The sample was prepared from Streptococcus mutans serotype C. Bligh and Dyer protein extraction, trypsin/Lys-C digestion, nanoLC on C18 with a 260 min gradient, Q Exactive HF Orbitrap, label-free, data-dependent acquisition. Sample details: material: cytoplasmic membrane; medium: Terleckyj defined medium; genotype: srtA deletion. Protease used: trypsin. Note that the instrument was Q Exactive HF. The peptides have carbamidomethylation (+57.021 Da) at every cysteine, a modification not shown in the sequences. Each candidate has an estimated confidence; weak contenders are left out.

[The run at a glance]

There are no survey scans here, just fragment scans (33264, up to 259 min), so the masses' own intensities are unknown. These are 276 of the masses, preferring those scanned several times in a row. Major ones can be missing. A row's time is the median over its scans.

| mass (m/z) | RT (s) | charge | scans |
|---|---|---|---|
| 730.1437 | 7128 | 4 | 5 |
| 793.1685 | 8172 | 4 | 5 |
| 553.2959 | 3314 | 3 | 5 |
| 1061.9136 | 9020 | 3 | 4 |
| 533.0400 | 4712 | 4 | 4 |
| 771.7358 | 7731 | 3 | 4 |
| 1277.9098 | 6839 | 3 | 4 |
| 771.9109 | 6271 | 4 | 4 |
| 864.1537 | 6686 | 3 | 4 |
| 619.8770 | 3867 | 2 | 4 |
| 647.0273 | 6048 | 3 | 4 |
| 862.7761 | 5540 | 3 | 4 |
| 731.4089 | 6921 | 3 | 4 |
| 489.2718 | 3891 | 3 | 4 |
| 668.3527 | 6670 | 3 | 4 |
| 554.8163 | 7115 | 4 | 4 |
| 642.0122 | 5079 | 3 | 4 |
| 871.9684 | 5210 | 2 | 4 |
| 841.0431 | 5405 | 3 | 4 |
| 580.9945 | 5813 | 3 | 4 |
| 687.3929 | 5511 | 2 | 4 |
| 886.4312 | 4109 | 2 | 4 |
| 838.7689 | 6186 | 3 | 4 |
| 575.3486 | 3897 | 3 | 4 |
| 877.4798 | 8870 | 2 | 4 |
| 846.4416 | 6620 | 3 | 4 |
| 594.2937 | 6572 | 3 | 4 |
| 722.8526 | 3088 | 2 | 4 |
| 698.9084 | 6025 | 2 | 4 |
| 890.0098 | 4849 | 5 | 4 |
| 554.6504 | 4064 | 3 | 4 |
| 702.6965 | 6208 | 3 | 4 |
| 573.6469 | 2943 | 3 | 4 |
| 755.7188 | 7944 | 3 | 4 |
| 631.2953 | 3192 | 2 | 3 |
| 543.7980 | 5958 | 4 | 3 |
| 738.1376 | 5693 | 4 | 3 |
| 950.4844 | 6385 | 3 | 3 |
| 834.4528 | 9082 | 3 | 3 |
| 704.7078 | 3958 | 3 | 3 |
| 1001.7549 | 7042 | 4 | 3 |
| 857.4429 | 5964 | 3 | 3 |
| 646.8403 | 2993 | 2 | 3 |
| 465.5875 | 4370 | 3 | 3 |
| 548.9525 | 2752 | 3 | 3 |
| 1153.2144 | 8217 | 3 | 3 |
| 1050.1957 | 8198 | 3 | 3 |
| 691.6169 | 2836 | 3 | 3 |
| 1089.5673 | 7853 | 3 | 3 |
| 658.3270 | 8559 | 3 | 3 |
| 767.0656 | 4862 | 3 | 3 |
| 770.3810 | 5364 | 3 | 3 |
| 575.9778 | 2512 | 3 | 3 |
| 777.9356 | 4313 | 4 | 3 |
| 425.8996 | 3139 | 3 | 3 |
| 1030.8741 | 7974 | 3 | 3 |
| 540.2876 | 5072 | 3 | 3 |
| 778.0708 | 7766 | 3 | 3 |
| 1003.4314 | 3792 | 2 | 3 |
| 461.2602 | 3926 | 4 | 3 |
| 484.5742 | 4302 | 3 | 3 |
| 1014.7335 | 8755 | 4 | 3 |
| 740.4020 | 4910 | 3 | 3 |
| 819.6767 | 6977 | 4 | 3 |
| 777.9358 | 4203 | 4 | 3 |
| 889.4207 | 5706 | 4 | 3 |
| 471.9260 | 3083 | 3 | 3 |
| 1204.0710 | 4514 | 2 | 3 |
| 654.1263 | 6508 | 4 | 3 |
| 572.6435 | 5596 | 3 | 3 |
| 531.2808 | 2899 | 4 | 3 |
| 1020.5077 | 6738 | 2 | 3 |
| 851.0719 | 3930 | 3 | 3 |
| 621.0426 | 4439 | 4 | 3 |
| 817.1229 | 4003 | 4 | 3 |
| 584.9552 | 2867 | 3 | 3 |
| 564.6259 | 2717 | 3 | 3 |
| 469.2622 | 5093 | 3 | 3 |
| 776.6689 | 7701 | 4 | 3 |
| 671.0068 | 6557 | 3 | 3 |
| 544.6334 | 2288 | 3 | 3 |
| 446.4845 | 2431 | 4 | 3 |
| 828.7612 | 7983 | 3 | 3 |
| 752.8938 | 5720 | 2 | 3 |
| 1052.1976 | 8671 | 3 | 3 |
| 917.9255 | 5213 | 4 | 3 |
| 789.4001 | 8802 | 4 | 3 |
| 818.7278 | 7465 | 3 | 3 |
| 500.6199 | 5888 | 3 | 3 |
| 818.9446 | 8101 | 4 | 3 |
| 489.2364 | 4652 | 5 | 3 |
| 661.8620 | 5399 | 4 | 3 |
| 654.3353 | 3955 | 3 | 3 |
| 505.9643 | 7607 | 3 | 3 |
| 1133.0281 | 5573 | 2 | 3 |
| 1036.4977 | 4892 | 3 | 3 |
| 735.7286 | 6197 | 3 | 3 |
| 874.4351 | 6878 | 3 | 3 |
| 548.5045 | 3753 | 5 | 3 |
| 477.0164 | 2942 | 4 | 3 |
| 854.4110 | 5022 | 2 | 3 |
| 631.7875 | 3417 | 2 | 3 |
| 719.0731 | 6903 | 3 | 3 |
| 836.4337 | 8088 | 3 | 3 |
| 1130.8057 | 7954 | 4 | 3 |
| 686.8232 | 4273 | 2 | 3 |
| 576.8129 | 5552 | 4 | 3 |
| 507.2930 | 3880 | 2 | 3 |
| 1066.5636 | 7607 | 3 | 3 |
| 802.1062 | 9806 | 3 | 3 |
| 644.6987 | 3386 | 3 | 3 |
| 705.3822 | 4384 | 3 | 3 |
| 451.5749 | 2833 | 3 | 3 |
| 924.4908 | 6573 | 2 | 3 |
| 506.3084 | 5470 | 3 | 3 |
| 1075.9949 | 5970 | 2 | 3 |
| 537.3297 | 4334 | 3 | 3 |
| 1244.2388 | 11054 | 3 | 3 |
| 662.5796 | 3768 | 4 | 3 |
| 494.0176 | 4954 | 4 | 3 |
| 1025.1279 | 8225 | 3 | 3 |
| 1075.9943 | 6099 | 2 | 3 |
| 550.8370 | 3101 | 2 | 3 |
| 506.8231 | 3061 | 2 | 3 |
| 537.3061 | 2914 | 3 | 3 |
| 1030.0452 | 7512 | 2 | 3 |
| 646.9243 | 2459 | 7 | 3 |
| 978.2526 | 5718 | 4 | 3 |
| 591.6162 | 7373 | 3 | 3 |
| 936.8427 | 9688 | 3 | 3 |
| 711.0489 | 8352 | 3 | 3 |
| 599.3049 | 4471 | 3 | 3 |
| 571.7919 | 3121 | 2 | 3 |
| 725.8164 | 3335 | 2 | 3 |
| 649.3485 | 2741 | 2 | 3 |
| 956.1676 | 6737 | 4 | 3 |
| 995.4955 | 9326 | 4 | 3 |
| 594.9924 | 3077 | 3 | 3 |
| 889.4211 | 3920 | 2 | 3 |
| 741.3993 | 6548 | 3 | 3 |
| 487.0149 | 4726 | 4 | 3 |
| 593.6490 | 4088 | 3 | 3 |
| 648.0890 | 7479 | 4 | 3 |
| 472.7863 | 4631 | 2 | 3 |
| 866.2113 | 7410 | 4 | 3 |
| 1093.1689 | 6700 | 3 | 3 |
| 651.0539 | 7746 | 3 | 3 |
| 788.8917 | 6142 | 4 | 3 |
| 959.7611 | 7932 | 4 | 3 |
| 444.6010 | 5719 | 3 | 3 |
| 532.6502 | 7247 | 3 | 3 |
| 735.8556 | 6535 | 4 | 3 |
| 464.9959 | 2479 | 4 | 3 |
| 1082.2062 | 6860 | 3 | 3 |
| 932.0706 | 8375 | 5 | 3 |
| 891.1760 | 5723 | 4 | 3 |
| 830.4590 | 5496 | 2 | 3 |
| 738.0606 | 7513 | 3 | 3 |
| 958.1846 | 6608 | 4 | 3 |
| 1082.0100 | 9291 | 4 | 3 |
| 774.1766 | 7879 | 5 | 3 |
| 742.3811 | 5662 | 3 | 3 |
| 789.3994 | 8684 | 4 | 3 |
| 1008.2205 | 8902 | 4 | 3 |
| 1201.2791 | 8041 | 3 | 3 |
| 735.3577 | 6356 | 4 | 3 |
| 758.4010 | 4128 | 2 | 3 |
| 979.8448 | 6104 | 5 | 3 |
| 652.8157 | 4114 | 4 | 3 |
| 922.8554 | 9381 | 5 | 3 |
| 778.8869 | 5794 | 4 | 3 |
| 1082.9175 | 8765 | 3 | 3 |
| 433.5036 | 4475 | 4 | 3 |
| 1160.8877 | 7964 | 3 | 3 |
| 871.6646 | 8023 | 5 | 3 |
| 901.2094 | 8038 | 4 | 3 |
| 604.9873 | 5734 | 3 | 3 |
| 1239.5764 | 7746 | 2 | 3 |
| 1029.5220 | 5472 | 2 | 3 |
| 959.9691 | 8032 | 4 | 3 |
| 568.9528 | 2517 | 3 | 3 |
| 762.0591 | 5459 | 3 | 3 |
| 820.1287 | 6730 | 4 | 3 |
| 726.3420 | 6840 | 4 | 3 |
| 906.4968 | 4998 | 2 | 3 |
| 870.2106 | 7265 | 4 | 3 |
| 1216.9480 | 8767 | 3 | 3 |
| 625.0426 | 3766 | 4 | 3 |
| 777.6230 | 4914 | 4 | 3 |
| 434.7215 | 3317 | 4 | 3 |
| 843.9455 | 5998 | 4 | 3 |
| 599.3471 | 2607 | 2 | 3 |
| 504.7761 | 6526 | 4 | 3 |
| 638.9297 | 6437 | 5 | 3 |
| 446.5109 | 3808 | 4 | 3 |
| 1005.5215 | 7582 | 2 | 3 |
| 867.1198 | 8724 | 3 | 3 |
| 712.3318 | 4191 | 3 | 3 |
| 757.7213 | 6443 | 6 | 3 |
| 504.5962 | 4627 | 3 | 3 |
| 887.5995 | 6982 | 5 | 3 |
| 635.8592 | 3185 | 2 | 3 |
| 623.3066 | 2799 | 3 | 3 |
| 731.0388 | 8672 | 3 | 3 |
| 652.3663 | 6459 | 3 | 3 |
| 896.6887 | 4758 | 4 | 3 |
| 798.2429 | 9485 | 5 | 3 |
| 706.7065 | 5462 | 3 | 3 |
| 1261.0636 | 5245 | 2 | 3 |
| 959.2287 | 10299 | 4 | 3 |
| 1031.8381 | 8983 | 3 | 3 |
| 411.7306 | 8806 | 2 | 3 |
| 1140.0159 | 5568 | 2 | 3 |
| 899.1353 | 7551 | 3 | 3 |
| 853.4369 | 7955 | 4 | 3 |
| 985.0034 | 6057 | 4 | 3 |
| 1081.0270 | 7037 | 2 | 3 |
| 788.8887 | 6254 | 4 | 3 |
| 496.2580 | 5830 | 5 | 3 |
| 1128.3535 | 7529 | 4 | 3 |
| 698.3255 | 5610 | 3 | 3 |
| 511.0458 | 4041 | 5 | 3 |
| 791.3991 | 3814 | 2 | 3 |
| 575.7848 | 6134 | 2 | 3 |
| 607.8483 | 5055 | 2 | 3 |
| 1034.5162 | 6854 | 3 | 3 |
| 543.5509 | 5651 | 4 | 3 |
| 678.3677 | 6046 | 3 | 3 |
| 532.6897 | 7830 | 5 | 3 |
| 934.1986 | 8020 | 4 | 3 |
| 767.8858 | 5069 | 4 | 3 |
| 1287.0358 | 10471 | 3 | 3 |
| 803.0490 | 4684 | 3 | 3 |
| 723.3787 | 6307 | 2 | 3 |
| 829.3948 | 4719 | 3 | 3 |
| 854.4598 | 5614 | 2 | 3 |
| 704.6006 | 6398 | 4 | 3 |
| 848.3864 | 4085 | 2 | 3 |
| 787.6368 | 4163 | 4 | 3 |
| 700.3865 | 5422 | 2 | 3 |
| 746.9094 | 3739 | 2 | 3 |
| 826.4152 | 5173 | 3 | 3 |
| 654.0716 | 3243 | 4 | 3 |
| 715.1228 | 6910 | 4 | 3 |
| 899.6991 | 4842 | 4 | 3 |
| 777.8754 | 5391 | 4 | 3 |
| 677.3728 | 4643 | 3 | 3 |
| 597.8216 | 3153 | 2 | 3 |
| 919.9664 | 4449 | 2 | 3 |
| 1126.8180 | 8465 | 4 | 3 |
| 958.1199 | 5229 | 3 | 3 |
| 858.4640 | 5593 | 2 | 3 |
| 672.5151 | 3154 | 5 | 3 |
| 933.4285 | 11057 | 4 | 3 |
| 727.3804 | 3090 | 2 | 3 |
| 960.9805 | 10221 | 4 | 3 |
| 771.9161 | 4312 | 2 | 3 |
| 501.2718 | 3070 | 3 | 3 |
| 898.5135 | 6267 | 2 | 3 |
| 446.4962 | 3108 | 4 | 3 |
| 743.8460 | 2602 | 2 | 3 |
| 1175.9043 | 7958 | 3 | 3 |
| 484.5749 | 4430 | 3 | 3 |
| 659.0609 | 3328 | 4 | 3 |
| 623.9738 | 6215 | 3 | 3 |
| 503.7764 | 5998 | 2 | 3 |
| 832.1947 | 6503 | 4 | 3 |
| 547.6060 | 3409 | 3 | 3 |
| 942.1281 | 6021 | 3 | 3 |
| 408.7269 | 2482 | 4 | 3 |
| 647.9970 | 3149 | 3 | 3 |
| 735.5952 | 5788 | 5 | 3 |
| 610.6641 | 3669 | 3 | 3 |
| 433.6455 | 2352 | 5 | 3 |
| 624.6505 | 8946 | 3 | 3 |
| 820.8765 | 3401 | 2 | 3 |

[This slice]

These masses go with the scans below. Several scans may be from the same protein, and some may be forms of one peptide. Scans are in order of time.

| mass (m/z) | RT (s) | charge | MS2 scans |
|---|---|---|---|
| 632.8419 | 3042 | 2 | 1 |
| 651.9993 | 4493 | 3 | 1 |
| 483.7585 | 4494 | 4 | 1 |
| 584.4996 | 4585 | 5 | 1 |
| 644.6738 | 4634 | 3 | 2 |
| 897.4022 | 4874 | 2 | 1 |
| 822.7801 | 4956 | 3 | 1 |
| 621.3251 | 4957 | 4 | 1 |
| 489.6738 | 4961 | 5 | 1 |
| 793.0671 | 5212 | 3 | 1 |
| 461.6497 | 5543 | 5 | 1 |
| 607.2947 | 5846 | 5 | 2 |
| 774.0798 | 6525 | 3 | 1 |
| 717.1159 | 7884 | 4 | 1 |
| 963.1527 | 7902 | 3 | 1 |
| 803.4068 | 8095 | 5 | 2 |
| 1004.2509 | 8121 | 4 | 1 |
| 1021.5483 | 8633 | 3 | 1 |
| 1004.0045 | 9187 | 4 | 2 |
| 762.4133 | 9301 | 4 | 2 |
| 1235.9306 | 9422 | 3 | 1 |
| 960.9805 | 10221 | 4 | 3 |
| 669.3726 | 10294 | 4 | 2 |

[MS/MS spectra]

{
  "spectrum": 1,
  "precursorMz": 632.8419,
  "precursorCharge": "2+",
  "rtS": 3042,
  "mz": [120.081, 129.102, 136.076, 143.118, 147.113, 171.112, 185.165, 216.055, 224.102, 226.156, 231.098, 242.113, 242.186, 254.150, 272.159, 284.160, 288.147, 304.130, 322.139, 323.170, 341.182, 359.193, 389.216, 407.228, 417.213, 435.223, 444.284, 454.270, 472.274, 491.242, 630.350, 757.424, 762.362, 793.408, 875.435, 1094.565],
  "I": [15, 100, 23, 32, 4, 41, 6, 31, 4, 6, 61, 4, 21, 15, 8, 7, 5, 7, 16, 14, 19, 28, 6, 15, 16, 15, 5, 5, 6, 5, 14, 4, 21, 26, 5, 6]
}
Best candidate: VATSIYGTIKPD
Match confidence: secure
Other candidates: none found
Protein: Aldehyde-alcohol dehydrogenase (adhE, A0AAX1K2M4)
Fragment ions:
136.076: Y immonium
143.118: a2
171.112: b2
226.156: internal KP
231.098: y2
242.186: internal IK
254.150: b3-H2O
272.159: b3
304.130: internal YGT-H2O
322.139: internal YGT
341.182: b4-H2O
359.193: b4
435.223: internal IYGT
444.284: a5
454.270: b5-H2O
472.274: b5
630.350: y6
793.408: b8
1094.565: y10

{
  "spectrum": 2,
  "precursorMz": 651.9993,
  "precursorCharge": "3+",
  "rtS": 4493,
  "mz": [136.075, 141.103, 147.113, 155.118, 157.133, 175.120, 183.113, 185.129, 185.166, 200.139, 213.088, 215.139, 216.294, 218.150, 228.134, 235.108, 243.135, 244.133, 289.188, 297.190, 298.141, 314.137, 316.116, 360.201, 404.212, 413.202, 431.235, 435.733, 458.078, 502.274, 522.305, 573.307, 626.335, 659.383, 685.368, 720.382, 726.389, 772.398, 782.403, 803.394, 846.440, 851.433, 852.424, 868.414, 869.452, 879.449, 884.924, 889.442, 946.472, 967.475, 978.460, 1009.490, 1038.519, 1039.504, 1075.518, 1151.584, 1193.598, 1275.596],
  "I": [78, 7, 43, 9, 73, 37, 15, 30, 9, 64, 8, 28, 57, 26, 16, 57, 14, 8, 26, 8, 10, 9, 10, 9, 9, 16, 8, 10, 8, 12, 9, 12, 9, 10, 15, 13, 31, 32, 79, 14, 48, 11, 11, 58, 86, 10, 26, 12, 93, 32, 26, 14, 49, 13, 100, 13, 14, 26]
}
Best candidate: DFKPDTVIAVGGGSALDAAK, carrying a sodium ion in place of a proton (+21.982 Da) at an undetermined site
Match confidence: uncertain
Other candidates: none found
Protein: Aldehyde-alcohol dehydrogenase (adhE, A0AAX1K2M4), if the peptide is right
Fragment ions:
147.113: y1
200.139: y2-H2O
218.150: y2
228.134: internal AVG
235.108: a2
289.188: y3
314.137: internal PDT
413.202: internal PDTV
782.403: y17²⁺
803.394: b7
868.414: y10
967.475: y11
1038.519: y12

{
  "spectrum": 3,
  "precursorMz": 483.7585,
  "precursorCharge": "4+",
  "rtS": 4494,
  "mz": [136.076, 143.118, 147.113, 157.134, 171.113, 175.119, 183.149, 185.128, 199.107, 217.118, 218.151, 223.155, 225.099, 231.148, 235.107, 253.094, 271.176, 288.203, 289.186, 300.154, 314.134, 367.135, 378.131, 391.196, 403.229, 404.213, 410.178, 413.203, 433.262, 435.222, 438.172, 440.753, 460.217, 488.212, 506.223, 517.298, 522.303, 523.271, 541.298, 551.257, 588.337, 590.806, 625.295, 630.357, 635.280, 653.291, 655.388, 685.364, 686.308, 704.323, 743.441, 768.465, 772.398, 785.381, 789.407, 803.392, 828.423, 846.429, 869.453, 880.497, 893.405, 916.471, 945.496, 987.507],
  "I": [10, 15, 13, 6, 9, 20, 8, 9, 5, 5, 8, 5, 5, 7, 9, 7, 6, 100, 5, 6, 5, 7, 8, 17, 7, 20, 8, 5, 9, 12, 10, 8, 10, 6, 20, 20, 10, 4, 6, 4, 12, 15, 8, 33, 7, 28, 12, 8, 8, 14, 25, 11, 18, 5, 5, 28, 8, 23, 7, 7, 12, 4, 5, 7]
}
Best candidate: DFKPDTVIAVGGGSALDAAK
Match confidence: secure
Other candidates: none found
Protein: Aldehyde-alcohol dehydrogenase (adhE, A0AAX1K2M4)
Fragment ions:
147.113: y1
218.151: y2
235.107: a2
271.176: y3-H2O
289.186: y3
300.154: internal ALD
314.134: internal PDT
391.196: b3
404.213: y4
413.203: internal PDTV
517.298: y5
588.337: y6
686.308: b6-H2O
704.323: b6
785.381: b7-H2O
789.407: y9
803.392: b7
828.423: y10-H2O
846.429: y10
916.471: b8
945.496: y11
987.507: b9

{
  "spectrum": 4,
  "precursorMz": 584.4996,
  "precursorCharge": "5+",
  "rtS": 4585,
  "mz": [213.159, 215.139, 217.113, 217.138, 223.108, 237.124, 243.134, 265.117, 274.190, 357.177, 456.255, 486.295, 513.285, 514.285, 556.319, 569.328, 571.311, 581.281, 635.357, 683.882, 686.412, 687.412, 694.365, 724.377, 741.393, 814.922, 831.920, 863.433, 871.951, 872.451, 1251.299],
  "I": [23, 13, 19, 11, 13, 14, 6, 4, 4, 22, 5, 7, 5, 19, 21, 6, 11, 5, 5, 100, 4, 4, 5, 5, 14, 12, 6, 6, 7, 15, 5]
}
Best candidate: LVIENLEDSYNFDPKNPTLRGEQAR
Match confidence: probable
Other candidates: none found
Protein: Aldehyde-alcohol dehydrogenase (adhE, A0AAX1K2M4)
Fragment ions:
213.159: b2
215.139: internal TL
243.134: internal IE
357.177: internal IEN
456.255: y12³⁺
514.285: y9²⁺
569.328: b5
571.311: y10²⁺
635.357: y11²⁺
683.882: y12²⁺
741.393: y13²⁺
814.922: y14²⁺
863.433: y15-NH3²⁺
871.951: y15²⁺
872.451: y15²⁺ 13C

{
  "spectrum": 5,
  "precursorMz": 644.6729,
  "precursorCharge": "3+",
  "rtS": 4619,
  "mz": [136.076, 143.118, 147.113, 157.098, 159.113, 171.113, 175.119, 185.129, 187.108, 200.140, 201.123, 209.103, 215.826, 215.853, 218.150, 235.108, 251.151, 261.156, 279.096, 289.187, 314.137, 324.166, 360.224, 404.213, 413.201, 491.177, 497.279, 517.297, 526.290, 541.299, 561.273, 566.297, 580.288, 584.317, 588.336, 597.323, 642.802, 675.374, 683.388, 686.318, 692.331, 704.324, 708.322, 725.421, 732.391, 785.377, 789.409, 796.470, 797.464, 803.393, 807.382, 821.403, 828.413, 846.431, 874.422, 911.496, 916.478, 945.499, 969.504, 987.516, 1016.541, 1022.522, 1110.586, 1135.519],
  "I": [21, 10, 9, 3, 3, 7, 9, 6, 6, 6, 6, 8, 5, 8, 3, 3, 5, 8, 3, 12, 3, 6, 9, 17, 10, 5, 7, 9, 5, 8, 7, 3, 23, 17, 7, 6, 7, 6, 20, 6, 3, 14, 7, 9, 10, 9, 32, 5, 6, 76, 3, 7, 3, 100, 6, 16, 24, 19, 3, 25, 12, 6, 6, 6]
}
The same neutral mass as scan 3, in a different charge state, but 2 min later. The peaks in common include scan 3's y2, y3, y4, y5, y6, y9, y10 and y11.
Best candidate: DFKPDTVIAVGGGSALDAAK
Match confidence: secure
Other candidates: none found
Protein: Aldehyde-alcohol dehydrogenase (adhE, A0AAX1K2M4)
Fragment ions:
143.118: internal AV-CO
147.113: y1
157.098: internal VG
171.113: internal AV
185.129: internal IA
200.140: y2-H2O
201.123: y2-NH3
218.150: y2
235.108: a2
289.187: y3
314.137: internal PDT
404.213: y4
413.201: internal PDTV
517.297: y5
526.290: internal PDTVI
588.336: y6
597.323: internal PDTVIA
686.318: b6-H2O
704.324: b6
732.391: y8
785.377: b7-H2O
789.409: y9
803.393: b7
828.413: y10-H2O
846.431: y10
916.478: b8
945.499: y11
969.504: b9-H2O
987.516: b9
1016.541: y12

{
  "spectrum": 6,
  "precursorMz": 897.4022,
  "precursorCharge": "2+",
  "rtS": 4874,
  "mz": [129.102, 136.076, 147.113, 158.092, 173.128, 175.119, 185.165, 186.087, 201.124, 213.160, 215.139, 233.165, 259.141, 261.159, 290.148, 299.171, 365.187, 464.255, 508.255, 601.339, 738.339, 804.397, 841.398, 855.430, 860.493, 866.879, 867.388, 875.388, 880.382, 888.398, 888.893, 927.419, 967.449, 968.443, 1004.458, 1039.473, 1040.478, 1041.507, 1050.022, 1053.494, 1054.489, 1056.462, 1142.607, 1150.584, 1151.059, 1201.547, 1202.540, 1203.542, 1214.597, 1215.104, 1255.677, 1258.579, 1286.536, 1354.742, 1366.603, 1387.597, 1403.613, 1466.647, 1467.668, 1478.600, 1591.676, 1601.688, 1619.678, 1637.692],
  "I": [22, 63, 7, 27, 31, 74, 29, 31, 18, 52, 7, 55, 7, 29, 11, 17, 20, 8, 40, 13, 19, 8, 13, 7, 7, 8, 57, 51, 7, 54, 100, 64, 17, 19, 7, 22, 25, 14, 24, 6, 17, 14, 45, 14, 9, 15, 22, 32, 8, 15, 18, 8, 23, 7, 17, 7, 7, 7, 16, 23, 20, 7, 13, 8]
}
Best candidate: NAISYLQDETETMTR plus a sodium ion in place of a proton (+21.982 Da), site not determined
Match confidence: probable
Other candidates: none found
Protein: Aldehyde-alcohol dehydrogenase (adhE, A0AAX1K2M4)
Fragment ions:
136.076: Y immonium
158.092: a2
173.128: internal IS-CO
175.119: y1
186.087: b2
201.124: internal IS
259.141: y2-NH3
299.171: b3
508.255: y4
738.339: y6
867.388: y7
888.398: prec-H2O²⁺
888.893: prec-NH3²⁺
927.419: b8
1056.462: b9
1387.597: b12
1478.600: y12-NH3
1601.688: b14-H2O
1619.678: b14

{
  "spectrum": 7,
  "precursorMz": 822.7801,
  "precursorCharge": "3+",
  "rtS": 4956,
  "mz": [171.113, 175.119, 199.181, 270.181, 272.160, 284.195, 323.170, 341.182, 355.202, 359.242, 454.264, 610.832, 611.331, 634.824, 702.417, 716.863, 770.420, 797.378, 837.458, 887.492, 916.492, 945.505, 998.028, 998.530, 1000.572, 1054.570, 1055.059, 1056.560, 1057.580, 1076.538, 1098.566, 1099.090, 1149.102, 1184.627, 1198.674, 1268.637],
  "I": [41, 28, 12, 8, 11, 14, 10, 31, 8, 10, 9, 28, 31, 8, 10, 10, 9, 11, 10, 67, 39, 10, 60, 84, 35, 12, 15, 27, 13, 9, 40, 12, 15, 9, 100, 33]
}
Best candidate: VATSIYGTIKPDPTLGQTIEIAR and a sodium ion in place of a proton (+21.982 Da), position not fixed by the fragments
Match confidence: probable
Other candidates: none found
Protein: Aldehyde-alcohol dehydrogenase (adhE, A0AAX1K2M4)
Fragment ions:
171.113: b2
175.119: y1
272.160: b3
341.182: b4-H2O
359.242: y3
454.264: b5-H2O
634.824: b12²⁺
702.417: y6
716.863: y13²⁺
837.458: y15²⁺
887.492: y8
916.492: y17²⁺
998.028: y18²⁺
998.530: y18²⁺ 13C
1000.572: y9
1054.570: y19²⁺
1198.674: y11
1268.637: b12

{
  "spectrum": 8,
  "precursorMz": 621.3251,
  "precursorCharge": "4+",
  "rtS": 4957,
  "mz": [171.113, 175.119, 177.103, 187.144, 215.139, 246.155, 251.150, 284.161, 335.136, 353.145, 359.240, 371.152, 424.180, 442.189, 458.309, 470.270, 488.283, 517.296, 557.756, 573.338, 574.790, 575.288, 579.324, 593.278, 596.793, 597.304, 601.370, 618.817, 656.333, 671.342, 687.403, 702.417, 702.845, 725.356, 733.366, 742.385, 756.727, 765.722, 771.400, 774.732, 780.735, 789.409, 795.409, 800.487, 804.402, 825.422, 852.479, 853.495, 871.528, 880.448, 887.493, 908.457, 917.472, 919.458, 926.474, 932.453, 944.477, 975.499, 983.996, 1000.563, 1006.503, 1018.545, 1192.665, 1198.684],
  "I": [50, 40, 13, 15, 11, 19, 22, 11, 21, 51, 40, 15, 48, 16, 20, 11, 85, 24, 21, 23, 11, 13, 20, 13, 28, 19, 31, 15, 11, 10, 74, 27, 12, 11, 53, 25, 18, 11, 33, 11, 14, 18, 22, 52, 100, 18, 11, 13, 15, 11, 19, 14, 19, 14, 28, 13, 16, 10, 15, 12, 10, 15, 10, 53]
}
Best candidate: VATSIYGTIKPDPTLGQTIEIAR with a calcium ion in place of two protons (+37.947 Da) (unlocalised)
Match confidence: uncertain
Other candidates: none found
Protein: Aldehyde-alcohol dehydrogenase (adhE, A0AAX1K2M4), if the peptide is right
Fragment ions:
171.113: b2
175.119: y1
246.155: y2
359.240: y3
470.270: y4-H2O
488.283: y4
601.370: y5
702.417: y6
771.400: y21³⁺
789.409: b15-H2O²⁺
887.493: y8
932.453: b18-H2O²⁺
1198.684: y11

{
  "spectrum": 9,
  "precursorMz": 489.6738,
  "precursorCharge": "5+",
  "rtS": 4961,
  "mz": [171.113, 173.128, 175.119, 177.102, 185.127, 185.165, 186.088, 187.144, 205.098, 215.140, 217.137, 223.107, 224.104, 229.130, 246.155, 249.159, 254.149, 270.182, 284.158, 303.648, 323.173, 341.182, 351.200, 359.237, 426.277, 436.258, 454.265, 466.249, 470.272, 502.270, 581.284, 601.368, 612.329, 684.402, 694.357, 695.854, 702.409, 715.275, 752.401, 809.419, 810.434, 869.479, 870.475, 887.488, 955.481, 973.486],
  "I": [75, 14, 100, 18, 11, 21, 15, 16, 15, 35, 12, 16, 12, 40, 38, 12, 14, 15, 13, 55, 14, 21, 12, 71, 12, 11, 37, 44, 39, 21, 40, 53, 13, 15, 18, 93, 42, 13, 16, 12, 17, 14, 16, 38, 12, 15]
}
Compared with scan 7, this peptide measures about 21.99 Da lighter. The peaks in common include that scan's b2, y1, y3, y6 and y8.
Best candidate: VATSIYGTIKPDPTLGQTIEIAR
Match confidence: probable
Other candidates: none found
Protein: Aldehyde-alcohol dehydrogenase (adhE, A0AAX1K2M4)
Fragment ions:
171.113: b2
175.119: y1
185.127: internal IA
186.088: internal GQ
187.144: internal TI-CO
215.140: internal TI
229.130: y2-NH3
246.155: y2
254.149: b3-H2O
341.182: b4-H2O
359.237: y3
454.265: b5-H2O
470.272: y4-H2O
601.368: y5
684.402: y6-H2O
702.409: y6
869.479: y8-H2O
870.475: y8-NH3
887.488: y8

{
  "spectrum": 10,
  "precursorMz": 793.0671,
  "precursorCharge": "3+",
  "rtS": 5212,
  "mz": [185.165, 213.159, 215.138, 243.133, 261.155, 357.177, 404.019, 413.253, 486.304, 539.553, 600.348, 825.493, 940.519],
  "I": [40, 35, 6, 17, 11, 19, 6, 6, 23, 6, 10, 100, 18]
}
Best candidate: LVIENLEDSYNFDPKNPTLR
Match confidence: probable
Other candidates: none found
Protein: Aldehyde-alcohol dehydrogenase (adhE, A0AAX1K2M4)
Fragment ions:
185.165: a2
213.159: b2
215.138: internal TL
243.133: internal IE
357.177: internal IEN
413.253: y7²⁺
486.304: y4
600.348: y5
825.493: y7
940.519: y8

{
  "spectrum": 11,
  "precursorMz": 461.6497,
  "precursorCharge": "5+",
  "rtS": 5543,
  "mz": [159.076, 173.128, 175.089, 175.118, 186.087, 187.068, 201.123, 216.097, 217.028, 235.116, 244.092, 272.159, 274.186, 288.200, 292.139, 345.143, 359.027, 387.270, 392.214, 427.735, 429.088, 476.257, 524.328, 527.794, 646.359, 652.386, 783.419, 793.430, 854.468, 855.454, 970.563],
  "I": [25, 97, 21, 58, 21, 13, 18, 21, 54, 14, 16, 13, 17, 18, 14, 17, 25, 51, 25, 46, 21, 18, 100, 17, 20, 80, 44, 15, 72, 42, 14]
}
Best candidate: TGGEFGLPHGLAISIAMQHVIR
Match confidence: secure
Other candidates: none found
Protein: Aldehyde-alcohol dehydrogenase (adhE, A0AAX1K2M4)
Fragment ions:
159.076: b2
173.128: internal IS-CO
175.118: y1
201.123: internal IS
216.097: b3
235.116: internal PH
244.092: internal GGE
272.159: internal AIS
288.200: y2
292.139: internal PHG
345.143: b4
387.270: y3
392.214: y6²⁺
427.735: y7²⁺
476.257: internal PHGLA
524.328: y4
527.794: y9²⁺
652.386: y5
783.419: y6
854.468: y7

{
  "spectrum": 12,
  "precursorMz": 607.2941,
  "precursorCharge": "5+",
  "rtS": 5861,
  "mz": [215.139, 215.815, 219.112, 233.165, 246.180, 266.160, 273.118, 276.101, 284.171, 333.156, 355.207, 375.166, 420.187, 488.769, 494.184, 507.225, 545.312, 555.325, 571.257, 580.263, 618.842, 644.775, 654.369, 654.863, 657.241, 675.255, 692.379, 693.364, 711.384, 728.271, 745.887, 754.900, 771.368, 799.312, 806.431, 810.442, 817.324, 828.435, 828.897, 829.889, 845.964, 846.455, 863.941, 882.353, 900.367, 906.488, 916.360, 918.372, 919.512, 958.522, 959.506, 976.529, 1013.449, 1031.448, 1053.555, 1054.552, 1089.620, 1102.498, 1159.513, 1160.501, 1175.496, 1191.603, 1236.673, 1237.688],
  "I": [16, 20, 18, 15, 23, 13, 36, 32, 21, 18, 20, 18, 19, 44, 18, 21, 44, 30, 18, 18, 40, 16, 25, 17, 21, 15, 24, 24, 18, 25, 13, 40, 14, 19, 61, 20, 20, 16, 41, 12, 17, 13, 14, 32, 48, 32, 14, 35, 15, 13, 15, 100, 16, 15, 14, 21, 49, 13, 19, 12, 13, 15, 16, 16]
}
Best candidate: ENMHYAATLAGM(ox)AFSNAFLGINHSLAHK
Match confidence: secure
Other candidates: none found
Protein: Aldehyde-alcohol dehydrogenase (adhE, A0AAX1K2M4)
Fragment ions:
215.139: internal TL
219.112: internal AF
266.160: y2-H2O
273.118: internal SNA
276.101: internal AGM(ox)
284.171: y2
333.156: internal NAF
355.207: y3
420.187: internal AFSN
488.769: y9²⁺
494.184: b4-H2O
507.225: b9-H2O²⁺
545.312: y10²⁺
555.325: y5
571.257: b11-H2O²⁺
580.263: b11²⁺
618.842: y11²⁺
644.775: b12-H2O²⁺
654.369: y12²⁺
657.241: b5-H2O
675.255: b5
692.379: y6
711.384: y13²⁺
728.271: b6-H2O
745.887: y14-H2O²⁺
754.900: y14²⁺
799.312: b7-H2O
806.431: y7
817.324: b7
828.435: y15²⁺
863.941: y16²⁺
900.367: b8-H2O
918.372: b8
919.512: y8
958.522: y9-H2O
959.506: y9-NH3
976.529: y9
1013.449: b9-H2O
1031.448: b9
1089.620: y10
1102.498: b10
1159.513: b11
1236.673: y11

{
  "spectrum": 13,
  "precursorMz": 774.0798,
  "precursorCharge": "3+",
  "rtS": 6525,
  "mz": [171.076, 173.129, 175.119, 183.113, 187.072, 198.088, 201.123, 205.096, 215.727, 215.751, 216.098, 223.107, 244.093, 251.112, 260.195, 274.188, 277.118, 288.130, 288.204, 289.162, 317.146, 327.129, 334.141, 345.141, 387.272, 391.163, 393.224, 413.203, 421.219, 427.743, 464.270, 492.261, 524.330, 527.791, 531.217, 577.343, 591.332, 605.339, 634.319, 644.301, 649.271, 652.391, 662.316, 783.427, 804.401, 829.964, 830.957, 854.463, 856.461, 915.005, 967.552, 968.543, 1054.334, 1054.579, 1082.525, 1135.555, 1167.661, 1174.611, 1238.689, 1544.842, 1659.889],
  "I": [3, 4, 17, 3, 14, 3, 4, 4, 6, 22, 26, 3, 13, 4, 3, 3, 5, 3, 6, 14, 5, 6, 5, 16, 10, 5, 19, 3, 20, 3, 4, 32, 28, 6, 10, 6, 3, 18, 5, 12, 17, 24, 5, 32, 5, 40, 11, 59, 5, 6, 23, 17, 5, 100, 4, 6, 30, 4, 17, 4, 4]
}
Against scan 11, the neutral mass is about 16.01 Da heavier. The peaks in common include scan 11's y2, y3, y4, y5, y6, y7, y7²⁺ and y9²⁺.
Best candidate: TGGEFGLPH(ox)GLAISIAMQHVIR
Match confidence: favoured
Other candidates: TGGEFGLP(ox)HGLAISIAMQHVIR, outside chance
Too few site-determining ions to place the modification firmly.
Protein: Aldehyde-alcohol dehydrogenase (adhE, A0AAX1K2M4)
Fragment ions (best match):
173.129: internal IS-CO
175.119: y1
183.113: internal IS-H2O
187.072: internal GE
198.088: b3-H2O
201.123: internal IS
205.096: internal FG
216.098: b3
244.093: internal GGE
251.112: internal PH(ox)
277.118: internal EF
288.204: y2
317.146: a4
327.129: b4-H2O
334.141: internal GEF
345.141: b4
387.272: y3
391.163: internal GGEF
421.219: internal GLPH(ox)
427.743: y7²⁺
524.330: y4
527.791: y9²⁺
531.217: b6-H2O
605.339: internal PH(ox)GLAI
634.319: a7
644.301: b7-H2O
652.391: y5
662.316: b7
783.427: y6
829.964: y15²⁺
854.463: y7
915.005: y17²⁺
967.552: y8
1054.579: y9
1082.525: b11
1135.555: b12-H2O
1167.661: y10
1238.689: y11
1544.842: y14-NH3

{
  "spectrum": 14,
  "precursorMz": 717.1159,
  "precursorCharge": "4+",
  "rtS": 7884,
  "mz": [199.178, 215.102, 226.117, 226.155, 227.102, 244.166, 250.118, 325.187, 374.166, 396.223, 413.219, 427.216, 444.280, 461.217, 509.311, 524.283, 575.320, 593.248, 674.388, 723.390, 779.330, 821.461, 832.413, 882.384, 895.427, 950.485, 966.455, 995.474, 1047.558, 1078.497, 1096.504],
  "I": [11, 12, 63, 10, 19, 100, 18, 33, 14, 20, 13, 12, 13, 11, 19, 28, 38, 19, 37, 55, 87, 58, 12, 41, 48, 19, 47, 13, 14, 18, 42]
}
Best candidate: YPLTDYELTPQVAIVDPEFVMTVPK
Match confidence: probable
Other candidates: none found
Protein: Aldehyde-alcohol dehydrogenase (adhE, A0AAX1K2M4)
Fragment ions:
215.102: internal VD
226.117: internal PQ
226.155: y2-H2O
227.102: internal PE
244.166: y2
325.187: internal PQV
396.223: internal PQVA
427.216: internal PLTD
444.280: y4
509.311: internal PQVAI
524.283: y9²⁺
575.320: y5
674.388: y6
723.390: y13²⁺
821.461: y7
882.384: b7
950.485: y8
995.474: b8
1047.558: y9
1078.497: b9-H2O
1096.504: b9

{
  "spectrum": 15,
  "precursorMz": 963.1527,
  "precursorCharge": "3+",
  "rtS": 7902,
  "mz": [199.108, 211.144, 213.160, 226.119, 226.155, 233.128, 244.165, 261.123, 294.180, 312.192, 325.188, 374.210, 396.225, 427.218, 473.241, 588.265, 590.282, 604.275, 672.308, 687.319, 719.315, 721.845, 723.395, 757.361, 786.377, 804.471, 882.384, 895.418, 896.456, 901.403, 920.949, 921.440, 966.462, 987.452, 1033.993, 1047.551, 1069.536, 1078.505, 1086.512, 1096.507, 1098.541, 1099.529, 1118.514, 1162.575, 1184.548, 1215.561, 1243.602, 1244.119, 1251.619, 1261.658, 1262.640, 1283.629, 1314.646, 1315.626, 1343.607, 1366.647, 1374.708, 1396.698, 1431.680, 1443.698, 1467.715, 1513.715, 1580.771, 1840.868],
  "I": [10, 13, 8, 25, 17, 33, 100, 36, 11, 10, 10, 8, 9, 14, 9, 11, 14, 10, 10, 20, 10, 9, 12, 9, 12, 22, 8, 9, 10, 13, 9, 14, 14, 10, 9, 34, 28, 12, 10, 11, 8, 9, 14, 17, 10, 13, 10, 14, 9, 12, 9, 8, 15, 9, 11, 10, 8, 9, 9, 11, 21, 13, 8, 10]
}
Best candidate: not identified

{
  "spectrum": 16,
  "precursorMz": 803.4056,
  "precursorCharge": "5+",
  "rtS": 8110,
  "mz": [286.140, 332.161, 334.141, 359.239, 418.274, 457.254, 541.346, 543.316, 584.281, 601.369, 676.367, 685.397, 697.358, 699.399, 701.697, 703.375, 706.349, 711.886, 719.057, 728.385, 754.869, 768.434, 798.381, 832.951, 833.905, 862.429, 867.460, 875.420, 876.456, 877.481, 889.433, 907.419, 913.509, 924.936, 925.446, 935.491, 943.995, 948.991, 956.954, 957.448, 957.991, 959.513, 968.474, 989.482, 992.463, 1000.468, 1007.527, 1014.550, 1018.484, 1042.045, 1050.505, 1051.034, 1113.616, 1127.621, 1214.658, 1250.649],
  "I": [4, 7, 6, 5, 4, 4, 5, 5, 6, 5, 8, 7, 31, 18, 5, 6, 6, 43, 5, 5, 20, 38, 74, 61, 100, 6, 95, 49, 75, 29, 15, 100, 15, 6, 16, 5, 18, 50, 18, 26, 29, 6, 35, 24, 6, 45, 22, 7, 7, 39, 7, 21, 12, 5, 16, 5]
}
Best candidate: RTVALSGLDTLSHALESYVSVM(ox)ASDFTRPWSMEAIR
Match confidence: secure
Other candidates: none found
Protein: Aldehyde-alcohol dehydrogenase (adhE, A0AAX1K2M4)
Fragment ions:
286.140: internal GLD
334.141: internal SVM(ox)
359.239: y3
457.254: b9²⁺
541.346: b5
676.367: b13²⁺
685.397: b7
697.358: y11²⁺
703.375: b14-NH3²⁺
706.349: y6
711.886: b14²⁺
754.869: y12²⁺
768.434: b15²⁺
798.381: y13²⁺
832.951: b16²⁺
833.905: y14²⁺
867.460: b17-H2O²⁺
875.420: y7-NH3
876.456: b17²⁺
907.419: y15²⁺
913.509: b9
948.991: b18-H2O²⁺
956.954: y16²⁺
957.448: y16²⁺ 13C
957.991: b18²⁺
968.474: y17-CH4SO²⁺
989.482: y8
1000.468: y17²⁺
1007.527: b19²⁺
1014.550: b10
1042.045: b20-H2O²⁺
1051.034: b20²⁺
1127.621: b11
1214.658: b12

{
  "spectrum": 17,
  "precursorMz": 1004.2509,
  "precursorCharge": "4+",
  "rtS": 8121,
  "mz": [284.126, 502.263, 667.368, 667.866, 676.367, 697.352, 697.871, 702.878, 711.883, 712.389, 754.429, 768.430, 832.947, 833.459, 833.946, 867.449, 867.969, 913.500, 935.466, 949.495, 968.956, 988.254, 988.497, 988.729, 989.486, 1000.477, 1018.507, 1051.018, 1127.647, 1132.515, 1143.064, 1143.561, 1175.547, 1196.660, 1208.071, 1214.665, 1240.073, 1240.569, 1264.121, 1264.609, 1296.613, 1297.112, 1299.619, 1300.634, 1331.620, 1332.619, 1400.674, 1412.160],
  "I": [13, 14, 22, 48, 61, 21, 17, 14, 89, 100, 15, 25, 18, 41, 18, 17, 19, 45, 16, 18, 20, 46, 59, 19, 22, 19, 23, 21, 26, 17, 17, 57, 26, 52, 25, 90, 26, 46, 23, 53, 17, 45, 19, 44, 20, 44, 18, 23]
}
Best candidate: RTVALSGLDTLSHALESYVSVM(ox)ASDFTRPWSMEAIR isolated at M+1
Match confidence: outside chance
Other candidates: none found
Protein: Aldehyde-alcohol dehydrogenase (adhE, A0AAX1K2M4), if the peptide is right
Fragment ions:
667.368: b13-H2O²⁺
667.866: b13-NH3²⁺
676.367: b13²⁺
697.352: y11²⁺
702.878: b14-H2O²⁺
711.883: b14²⁺
712.389: b14²⁺ 13C
768.430: b15²⁺
832.947: b16²⁺
867.449: b17-H2O²⁺
867.969: b17-NH3²⁺
913.500: b9
949.495: b18-NH3²⁺
989.486: y8
1000.477: y17²⁺
1127.647: b11
1196.660: b12-H2O
1214.665: b12
1331.620: y23²⁺

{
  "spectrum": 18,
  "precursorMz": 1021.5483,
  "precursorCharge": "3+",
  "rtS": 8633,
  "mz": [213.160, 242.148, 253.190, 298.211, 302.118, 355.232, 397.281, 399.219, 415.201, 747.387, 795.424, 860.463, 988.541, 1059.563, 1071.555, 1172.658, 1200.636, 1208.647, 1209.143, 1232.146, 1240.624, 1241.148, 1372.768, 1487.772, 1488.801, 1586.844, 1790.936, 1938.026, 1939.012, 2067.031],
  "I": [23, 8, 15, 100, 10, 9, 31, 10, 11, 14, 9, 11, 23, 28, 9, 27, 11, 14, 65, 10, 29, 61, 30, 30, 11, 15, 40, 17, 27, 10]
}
Best candidate: AIIVADPGM(ox)LQFGFVDTVLAQLSLRDEK
Match confidence: probable
Other candidates: none found
Protein: Aldehyde-alcohol dehydrogenase (adhE, A0AAX1K2M4)
Fragment ions:
213.160: internal IV
242.148: internal LQ
298.211: b3
397.281: b4
399.219: internal IVAD
747.387: y6
860.463: y7
988.541: y8
1059.563: y9
1172.658: y10
1232.146: y22-NH3²⁺
1240.624: y22²⁺
1372.768: y12
1487.772: y27-NH3²⁺
1586.844: y14
1790.936: y16
1938.026: y17

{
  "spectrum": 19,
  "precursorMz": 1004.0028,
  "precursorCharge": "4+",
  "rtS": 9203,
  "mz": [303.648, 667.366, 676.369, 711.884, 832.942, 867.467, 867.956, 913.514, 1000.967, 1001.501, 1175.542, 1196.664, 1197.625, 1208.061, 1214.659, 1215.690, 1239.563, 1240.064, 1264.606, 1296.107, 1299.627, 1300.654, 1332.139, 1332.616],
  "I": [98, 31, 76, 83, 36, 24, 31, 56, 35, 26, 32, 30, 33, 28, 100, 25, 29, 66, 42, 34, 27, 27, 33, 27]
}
Best candidate: RTVALSGLDTLSHALESYVSVMASDFTRPWSM(ox)EAIR
Match confidence: uncertain
Other candidates: RTVALSGLDTLSHALESYVSVM(ox)ASDFTRPWSMEAIR, outside chance
Too few site-determining ions to place the modification firmly.
Protein: Aldehyde-alcohol dehydrogenase (adhE, A0AAX1K2M4), if the peptide is right
Fragment ions (best match):
667.366: b13-H2O²⁺
676.369: b13²⁺
711.884: b14²⁺
832.942: b16²⁺
867.467: b17-H2O²⁺
867.956: b17-NH3²⁺
913.514: b9
1196.664: b12-H2O
1197.625: b12-NH3
1214.659: b12
1239.563: y21²⁺
1240.064: y21²⁺ 13C
1296.107: y22²⁺

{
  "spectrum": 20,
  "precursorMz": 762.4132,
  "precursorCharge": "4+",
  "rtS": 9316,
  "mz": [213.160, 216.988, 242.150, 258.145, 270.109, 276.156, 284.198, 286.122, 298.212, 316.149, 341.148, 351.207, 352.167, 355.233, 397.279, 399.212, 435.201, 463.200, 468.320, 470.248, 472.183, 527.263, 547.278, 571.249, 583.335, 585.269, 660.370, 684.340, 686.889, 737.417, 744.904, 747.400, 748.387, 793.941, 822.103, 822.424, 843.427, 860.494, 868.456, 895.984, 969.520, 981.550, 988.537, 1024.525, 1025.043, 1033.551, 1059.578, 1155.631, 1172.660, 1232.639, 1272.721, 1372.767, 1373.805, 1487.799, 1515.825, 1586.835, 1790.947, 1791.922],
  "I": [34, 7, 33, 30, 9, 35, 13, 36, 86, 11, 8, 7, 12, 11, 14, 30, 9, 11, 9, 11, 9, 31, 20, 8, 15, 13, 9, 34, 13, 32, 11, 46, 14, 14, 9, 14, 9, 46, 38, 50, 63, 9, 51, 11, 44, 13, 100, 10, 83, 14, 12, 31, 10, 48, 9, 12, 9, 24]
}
Against scan 18, the neutral mass is about 16.00 Da lighter. Recurring here: scan 18's b3, b4, y6, y8, y9, y10, y12 and y16. Shifted by that mass, divided by the ion's charge: scan 18's y22²⁺ to 1232.639.
Best candidate: AIIVADPGMLQFGFVDTVLAQLSLRDEK
Match confidence: secure
Other candidates: none found
Protein: Aldehyde-alcohol dehydrogenase (adhE, A0AAX1K2M4)
Fragment ions:
213.160: internal IV
242.150: internal LQ
258.145: y2-H2O
270.109: internal DPG
276.156: y2
284.198: internal IVA
286.122: internal PGM
298.212: b3
316.149: internal VDT
352.167: internal FGF
397.279: b4
468.320: b5
527.263: internal PGMLQ
547.278: y4
583.335: b6
660.370: y5
686.889: y12²⁺
737.417: b8
747.400: y6
793.941: y14²⁺
822.103: y22³⁺
860.494: y7
868.456: b9
895.984: y16²⁺
969.520: y17²⁺
981.550: b10
988.537: y8
1024.525: y18-H2O²⁺
1025.043: y18-NH3²⁺
1033.551: y18²⁺
1059.578: y9
1155.631: y20²⁺
1172.660: y10
1232.639: y22²⁺
1372.767: y12
1487.799: y13
1790.947: y16

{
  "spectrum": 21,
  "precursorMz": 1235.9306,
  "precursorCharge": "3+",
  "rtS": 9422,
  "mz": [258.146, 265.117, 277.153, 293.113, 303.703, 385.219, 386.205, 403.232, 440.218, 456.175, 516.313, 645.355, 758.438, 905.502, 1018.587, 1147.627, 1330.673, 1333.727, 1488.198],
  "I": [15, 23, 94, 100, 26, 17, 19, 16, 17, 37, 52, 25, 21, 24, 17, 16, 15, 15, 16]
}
Best candidate: YIYEYSLDQEADFLDSYEKVSELFLELQQK
Match confidence: probable
Other candidates: none found
Protein: Aldehyde-alcohol dehydrogenase (adhE, A0AAX1K2M4)
Fragment ions:
258.146: y2-NH3
265.117: internal YE-CO
277.153: b2
293.113: internal YE
385.219: y3-H2O
386.205: y3-NH3
403.232: y3
440.218: b3
456.175: internal YEY
516.313: y4
645.355: y5
758.438: y6
905.502: y7
1018.587: y8
1147.627: y9
1333.727: y11

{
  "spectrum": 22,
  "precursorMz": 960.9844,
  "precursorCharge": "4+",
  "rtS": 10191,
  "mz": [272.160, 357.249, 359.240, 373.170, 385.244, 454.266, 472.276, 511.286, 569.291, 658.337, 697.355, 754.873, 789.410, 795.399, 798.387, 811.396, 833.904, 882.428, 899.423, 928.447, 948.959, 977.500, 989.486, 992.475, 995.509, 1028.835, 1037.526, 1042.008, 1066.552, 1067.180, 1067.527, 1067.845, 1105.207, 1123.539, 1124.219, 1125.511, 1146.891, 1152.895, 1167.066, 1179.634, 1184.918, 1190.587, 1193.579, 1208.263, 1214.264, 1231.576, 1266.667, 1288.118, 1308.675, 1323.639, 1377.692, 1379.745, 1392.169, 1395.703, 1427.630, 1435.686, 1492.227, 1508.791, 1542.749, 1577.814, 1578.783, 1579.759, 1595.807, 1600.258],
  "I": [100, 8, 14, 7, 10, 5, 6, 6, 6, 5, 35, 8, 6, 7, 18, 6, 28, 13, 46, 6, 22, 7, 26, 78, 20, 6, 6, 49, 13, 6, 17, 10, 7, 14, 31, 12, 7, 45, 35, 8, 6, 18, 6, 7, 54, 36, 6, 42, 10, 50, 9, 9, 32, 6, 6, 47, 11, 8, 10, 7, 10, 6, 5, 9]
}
Against scan 16, this peptide measures about 172.08 Da lighter. The peaks in common include that scan's y3, y8, y11²⁺, y12²⁺, y13²⁺ and y14²⁺.
Best candidate: TVALSGLDTLSHALESYVSVMASDFTRPWSMEAIR
Match confidence: probable
Other candidates: none found
Protein: Aldehyde-alcohol dehydrogenase (adhE, A0AAX1K2M4)
Fragment ions:
272.160: b3
357.249: a4
359.240: y3
373.170: internal SGLD
385.244: b4
454.266: b5-H2O
472.276: b5
511.286: b6-H2O
697.355: y11²⁺
754.873: y12²⁺
789.410: b16-H2O²⁺
798.387: y13²⁺
833.904: y14²⁺
899.423: y15²⁺
928.447: y24³⁺
948.959: y16²⁺
989.486: y8
992.475: y17²⁺
1028.835: y27³⁺
1042.008: y18²⁺
1067.180: y28³⁺
1123.539: y19²⁺
1152.895: y31³⁺
1190.587: y32³⁺
1214.264: y33³⁺
1231.576: y21²⁺
1266.667: b13
1288.118: y22²⁺
1323.639: y23²⁺
1379.745: b14
1392.169: y24²⁺
1435.686: y25²⁺
1492.227: y26²⁺
1508.791: b15
1542.749: y27²⁺
1577.814: b16-H2O
1600.258: y28²⁺

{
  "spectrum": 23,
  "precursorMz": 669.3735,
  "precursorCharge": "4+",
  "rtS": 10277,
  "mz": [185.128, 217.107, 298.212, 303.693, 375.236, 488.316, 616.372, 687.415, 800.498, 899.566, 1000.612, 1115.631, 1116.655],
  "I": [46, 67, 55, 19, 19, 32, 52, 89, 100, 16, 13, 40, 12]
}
Relative to scan 20, this peptide measures about 372.16 Da lighter. Recurring here: that scan's b3. Moved by the same mass: scan 20's y6 to 375.236 (y3 here), y8 to 616.372 (y5 here), y9 to 687.415 (y6 here), y10 to 800.498 (y7 here), y12 to 1000.612 (y9 here).
Best candidate: AIIVADPGMLQFGFVDTVLAQLSLR
Match confidence: probable
Other candidates: none found
Protein: Aldehyde-alcohol dehydrogenase (adhE, A0AAX1K2M4)
Fragment ions:
185.128: b2
298.212: b3
375.236: y3
488.316: y4
616.372: y5
687.415: y6
800.498: y7
899.566: y8
1000.612: y9
1115.631: y10

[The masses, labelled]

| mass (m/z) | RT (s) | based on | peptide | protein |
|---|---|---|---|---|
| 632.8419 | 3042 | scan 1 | VATSIYGTIKPD | adhE |
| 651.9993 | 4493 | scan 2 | DFKPDTVIAVGGGSALDAAK, carrying a sodium ion in place of a proton (+21.982 Da) at an undetermined site (only a guess) | adhE, if the peptide is right |
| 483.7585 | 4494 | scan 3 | DFKPDTVIAVGGGSALDAAK | adhE |
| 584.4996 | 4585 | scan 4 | LVIENLEDSYNFDPKNPTLRGEQAR | adhE |
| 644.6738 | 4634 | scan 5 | DFKPDTVIAVGGGSALDAAK | adhE |
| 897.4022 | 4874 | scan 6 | NAISYLQDETETMTR plus a sodium ion in place of a proton (+21.982 Da), site not determined | adhE |
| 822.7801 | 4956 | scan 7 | VATSIYGTIKPDPTLGQTIEIAR, carrying a sodium ion in place of a proton (+21.982 Da) at an undetermined site | adhE |
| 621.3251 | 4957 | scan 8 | VATSIYGTIKPDPTLGQTIEIAR with a calcium ion in place of two protons (+37.947 Da); the site is not settled (only a guess) | adhE, if the peptide is right |
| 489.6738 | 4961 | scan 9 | VATSIYGTIKPDPTLGQTIEIAR | adhE |
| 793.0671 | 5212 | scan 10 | LVIENLEDSYNFDPKNPTLR | adhE |
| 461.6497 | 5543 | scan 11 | TGGEFGLPHGLAISIAMQHVIR | adhE |
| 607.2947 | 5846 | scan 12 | ENMHYAATLAGM(ox)AFSNAFLGINHSLAHK | adhE |
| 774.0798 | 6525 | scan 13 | TGGEFGLPH(ox)GLAISIAMQHVIR (site uncertain) | adhE |
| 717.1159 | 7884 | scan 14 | YPLTDYELTPQVAIVDPEFVMTVPK | adhE |
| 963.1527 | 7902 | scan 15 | unknown | - |
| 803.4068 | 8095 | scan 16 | RTVALSGLDTLSHALESYVSVM(ox)ASDFTRPWSMEAIR | adhE |
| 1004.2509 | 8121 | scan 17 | RTVALSGLDTLSHALESYVSVM(ox)ASDFTRPWSMEAIR isolated at M+1 (only a guess) | adhE, if the peptide is right |
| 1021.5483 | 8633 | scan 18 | AIIVADPGM(ox)LQFGFVDTVLAQLSLRDEK | adhE |
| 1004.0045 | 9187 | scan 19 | RTVALSGLDTLSHALESYVSVMASDFTRPWSM(ox)EAIR (only a guess) | adhE, if the peptide is right |
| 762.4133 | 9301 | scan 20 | AIIVADPGMLQFGFVDTVLAQLSLRDEK | adhE |
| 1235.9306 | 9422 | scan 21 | YIYEYSLDQEADFLDSYEKVSELFLELQQK | adhE |
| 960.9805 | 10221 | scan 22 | TVALSGLDTLSHALESYVSVMASDFTRPWSMEAIR | adhE |
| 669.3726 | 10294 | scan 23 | AIIVADPGMLQFGFVDTVLAQLSLR | adhE |

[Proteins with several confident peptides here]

- Scans 1, 3, 4, 5, 6, 7, 9, 10, 11, 12, 13, 14, 16, 18, 20, 21, 22 and 23: 14 peptides of Aldehyde-alcohol dehydrogenase (adhE, A0AAX1K2M4). These scans cover residues 476-541, 545-564, 568-597 and 644-779 of its 889 residues. Scans 2, 8, 17 and 19 may belong here too.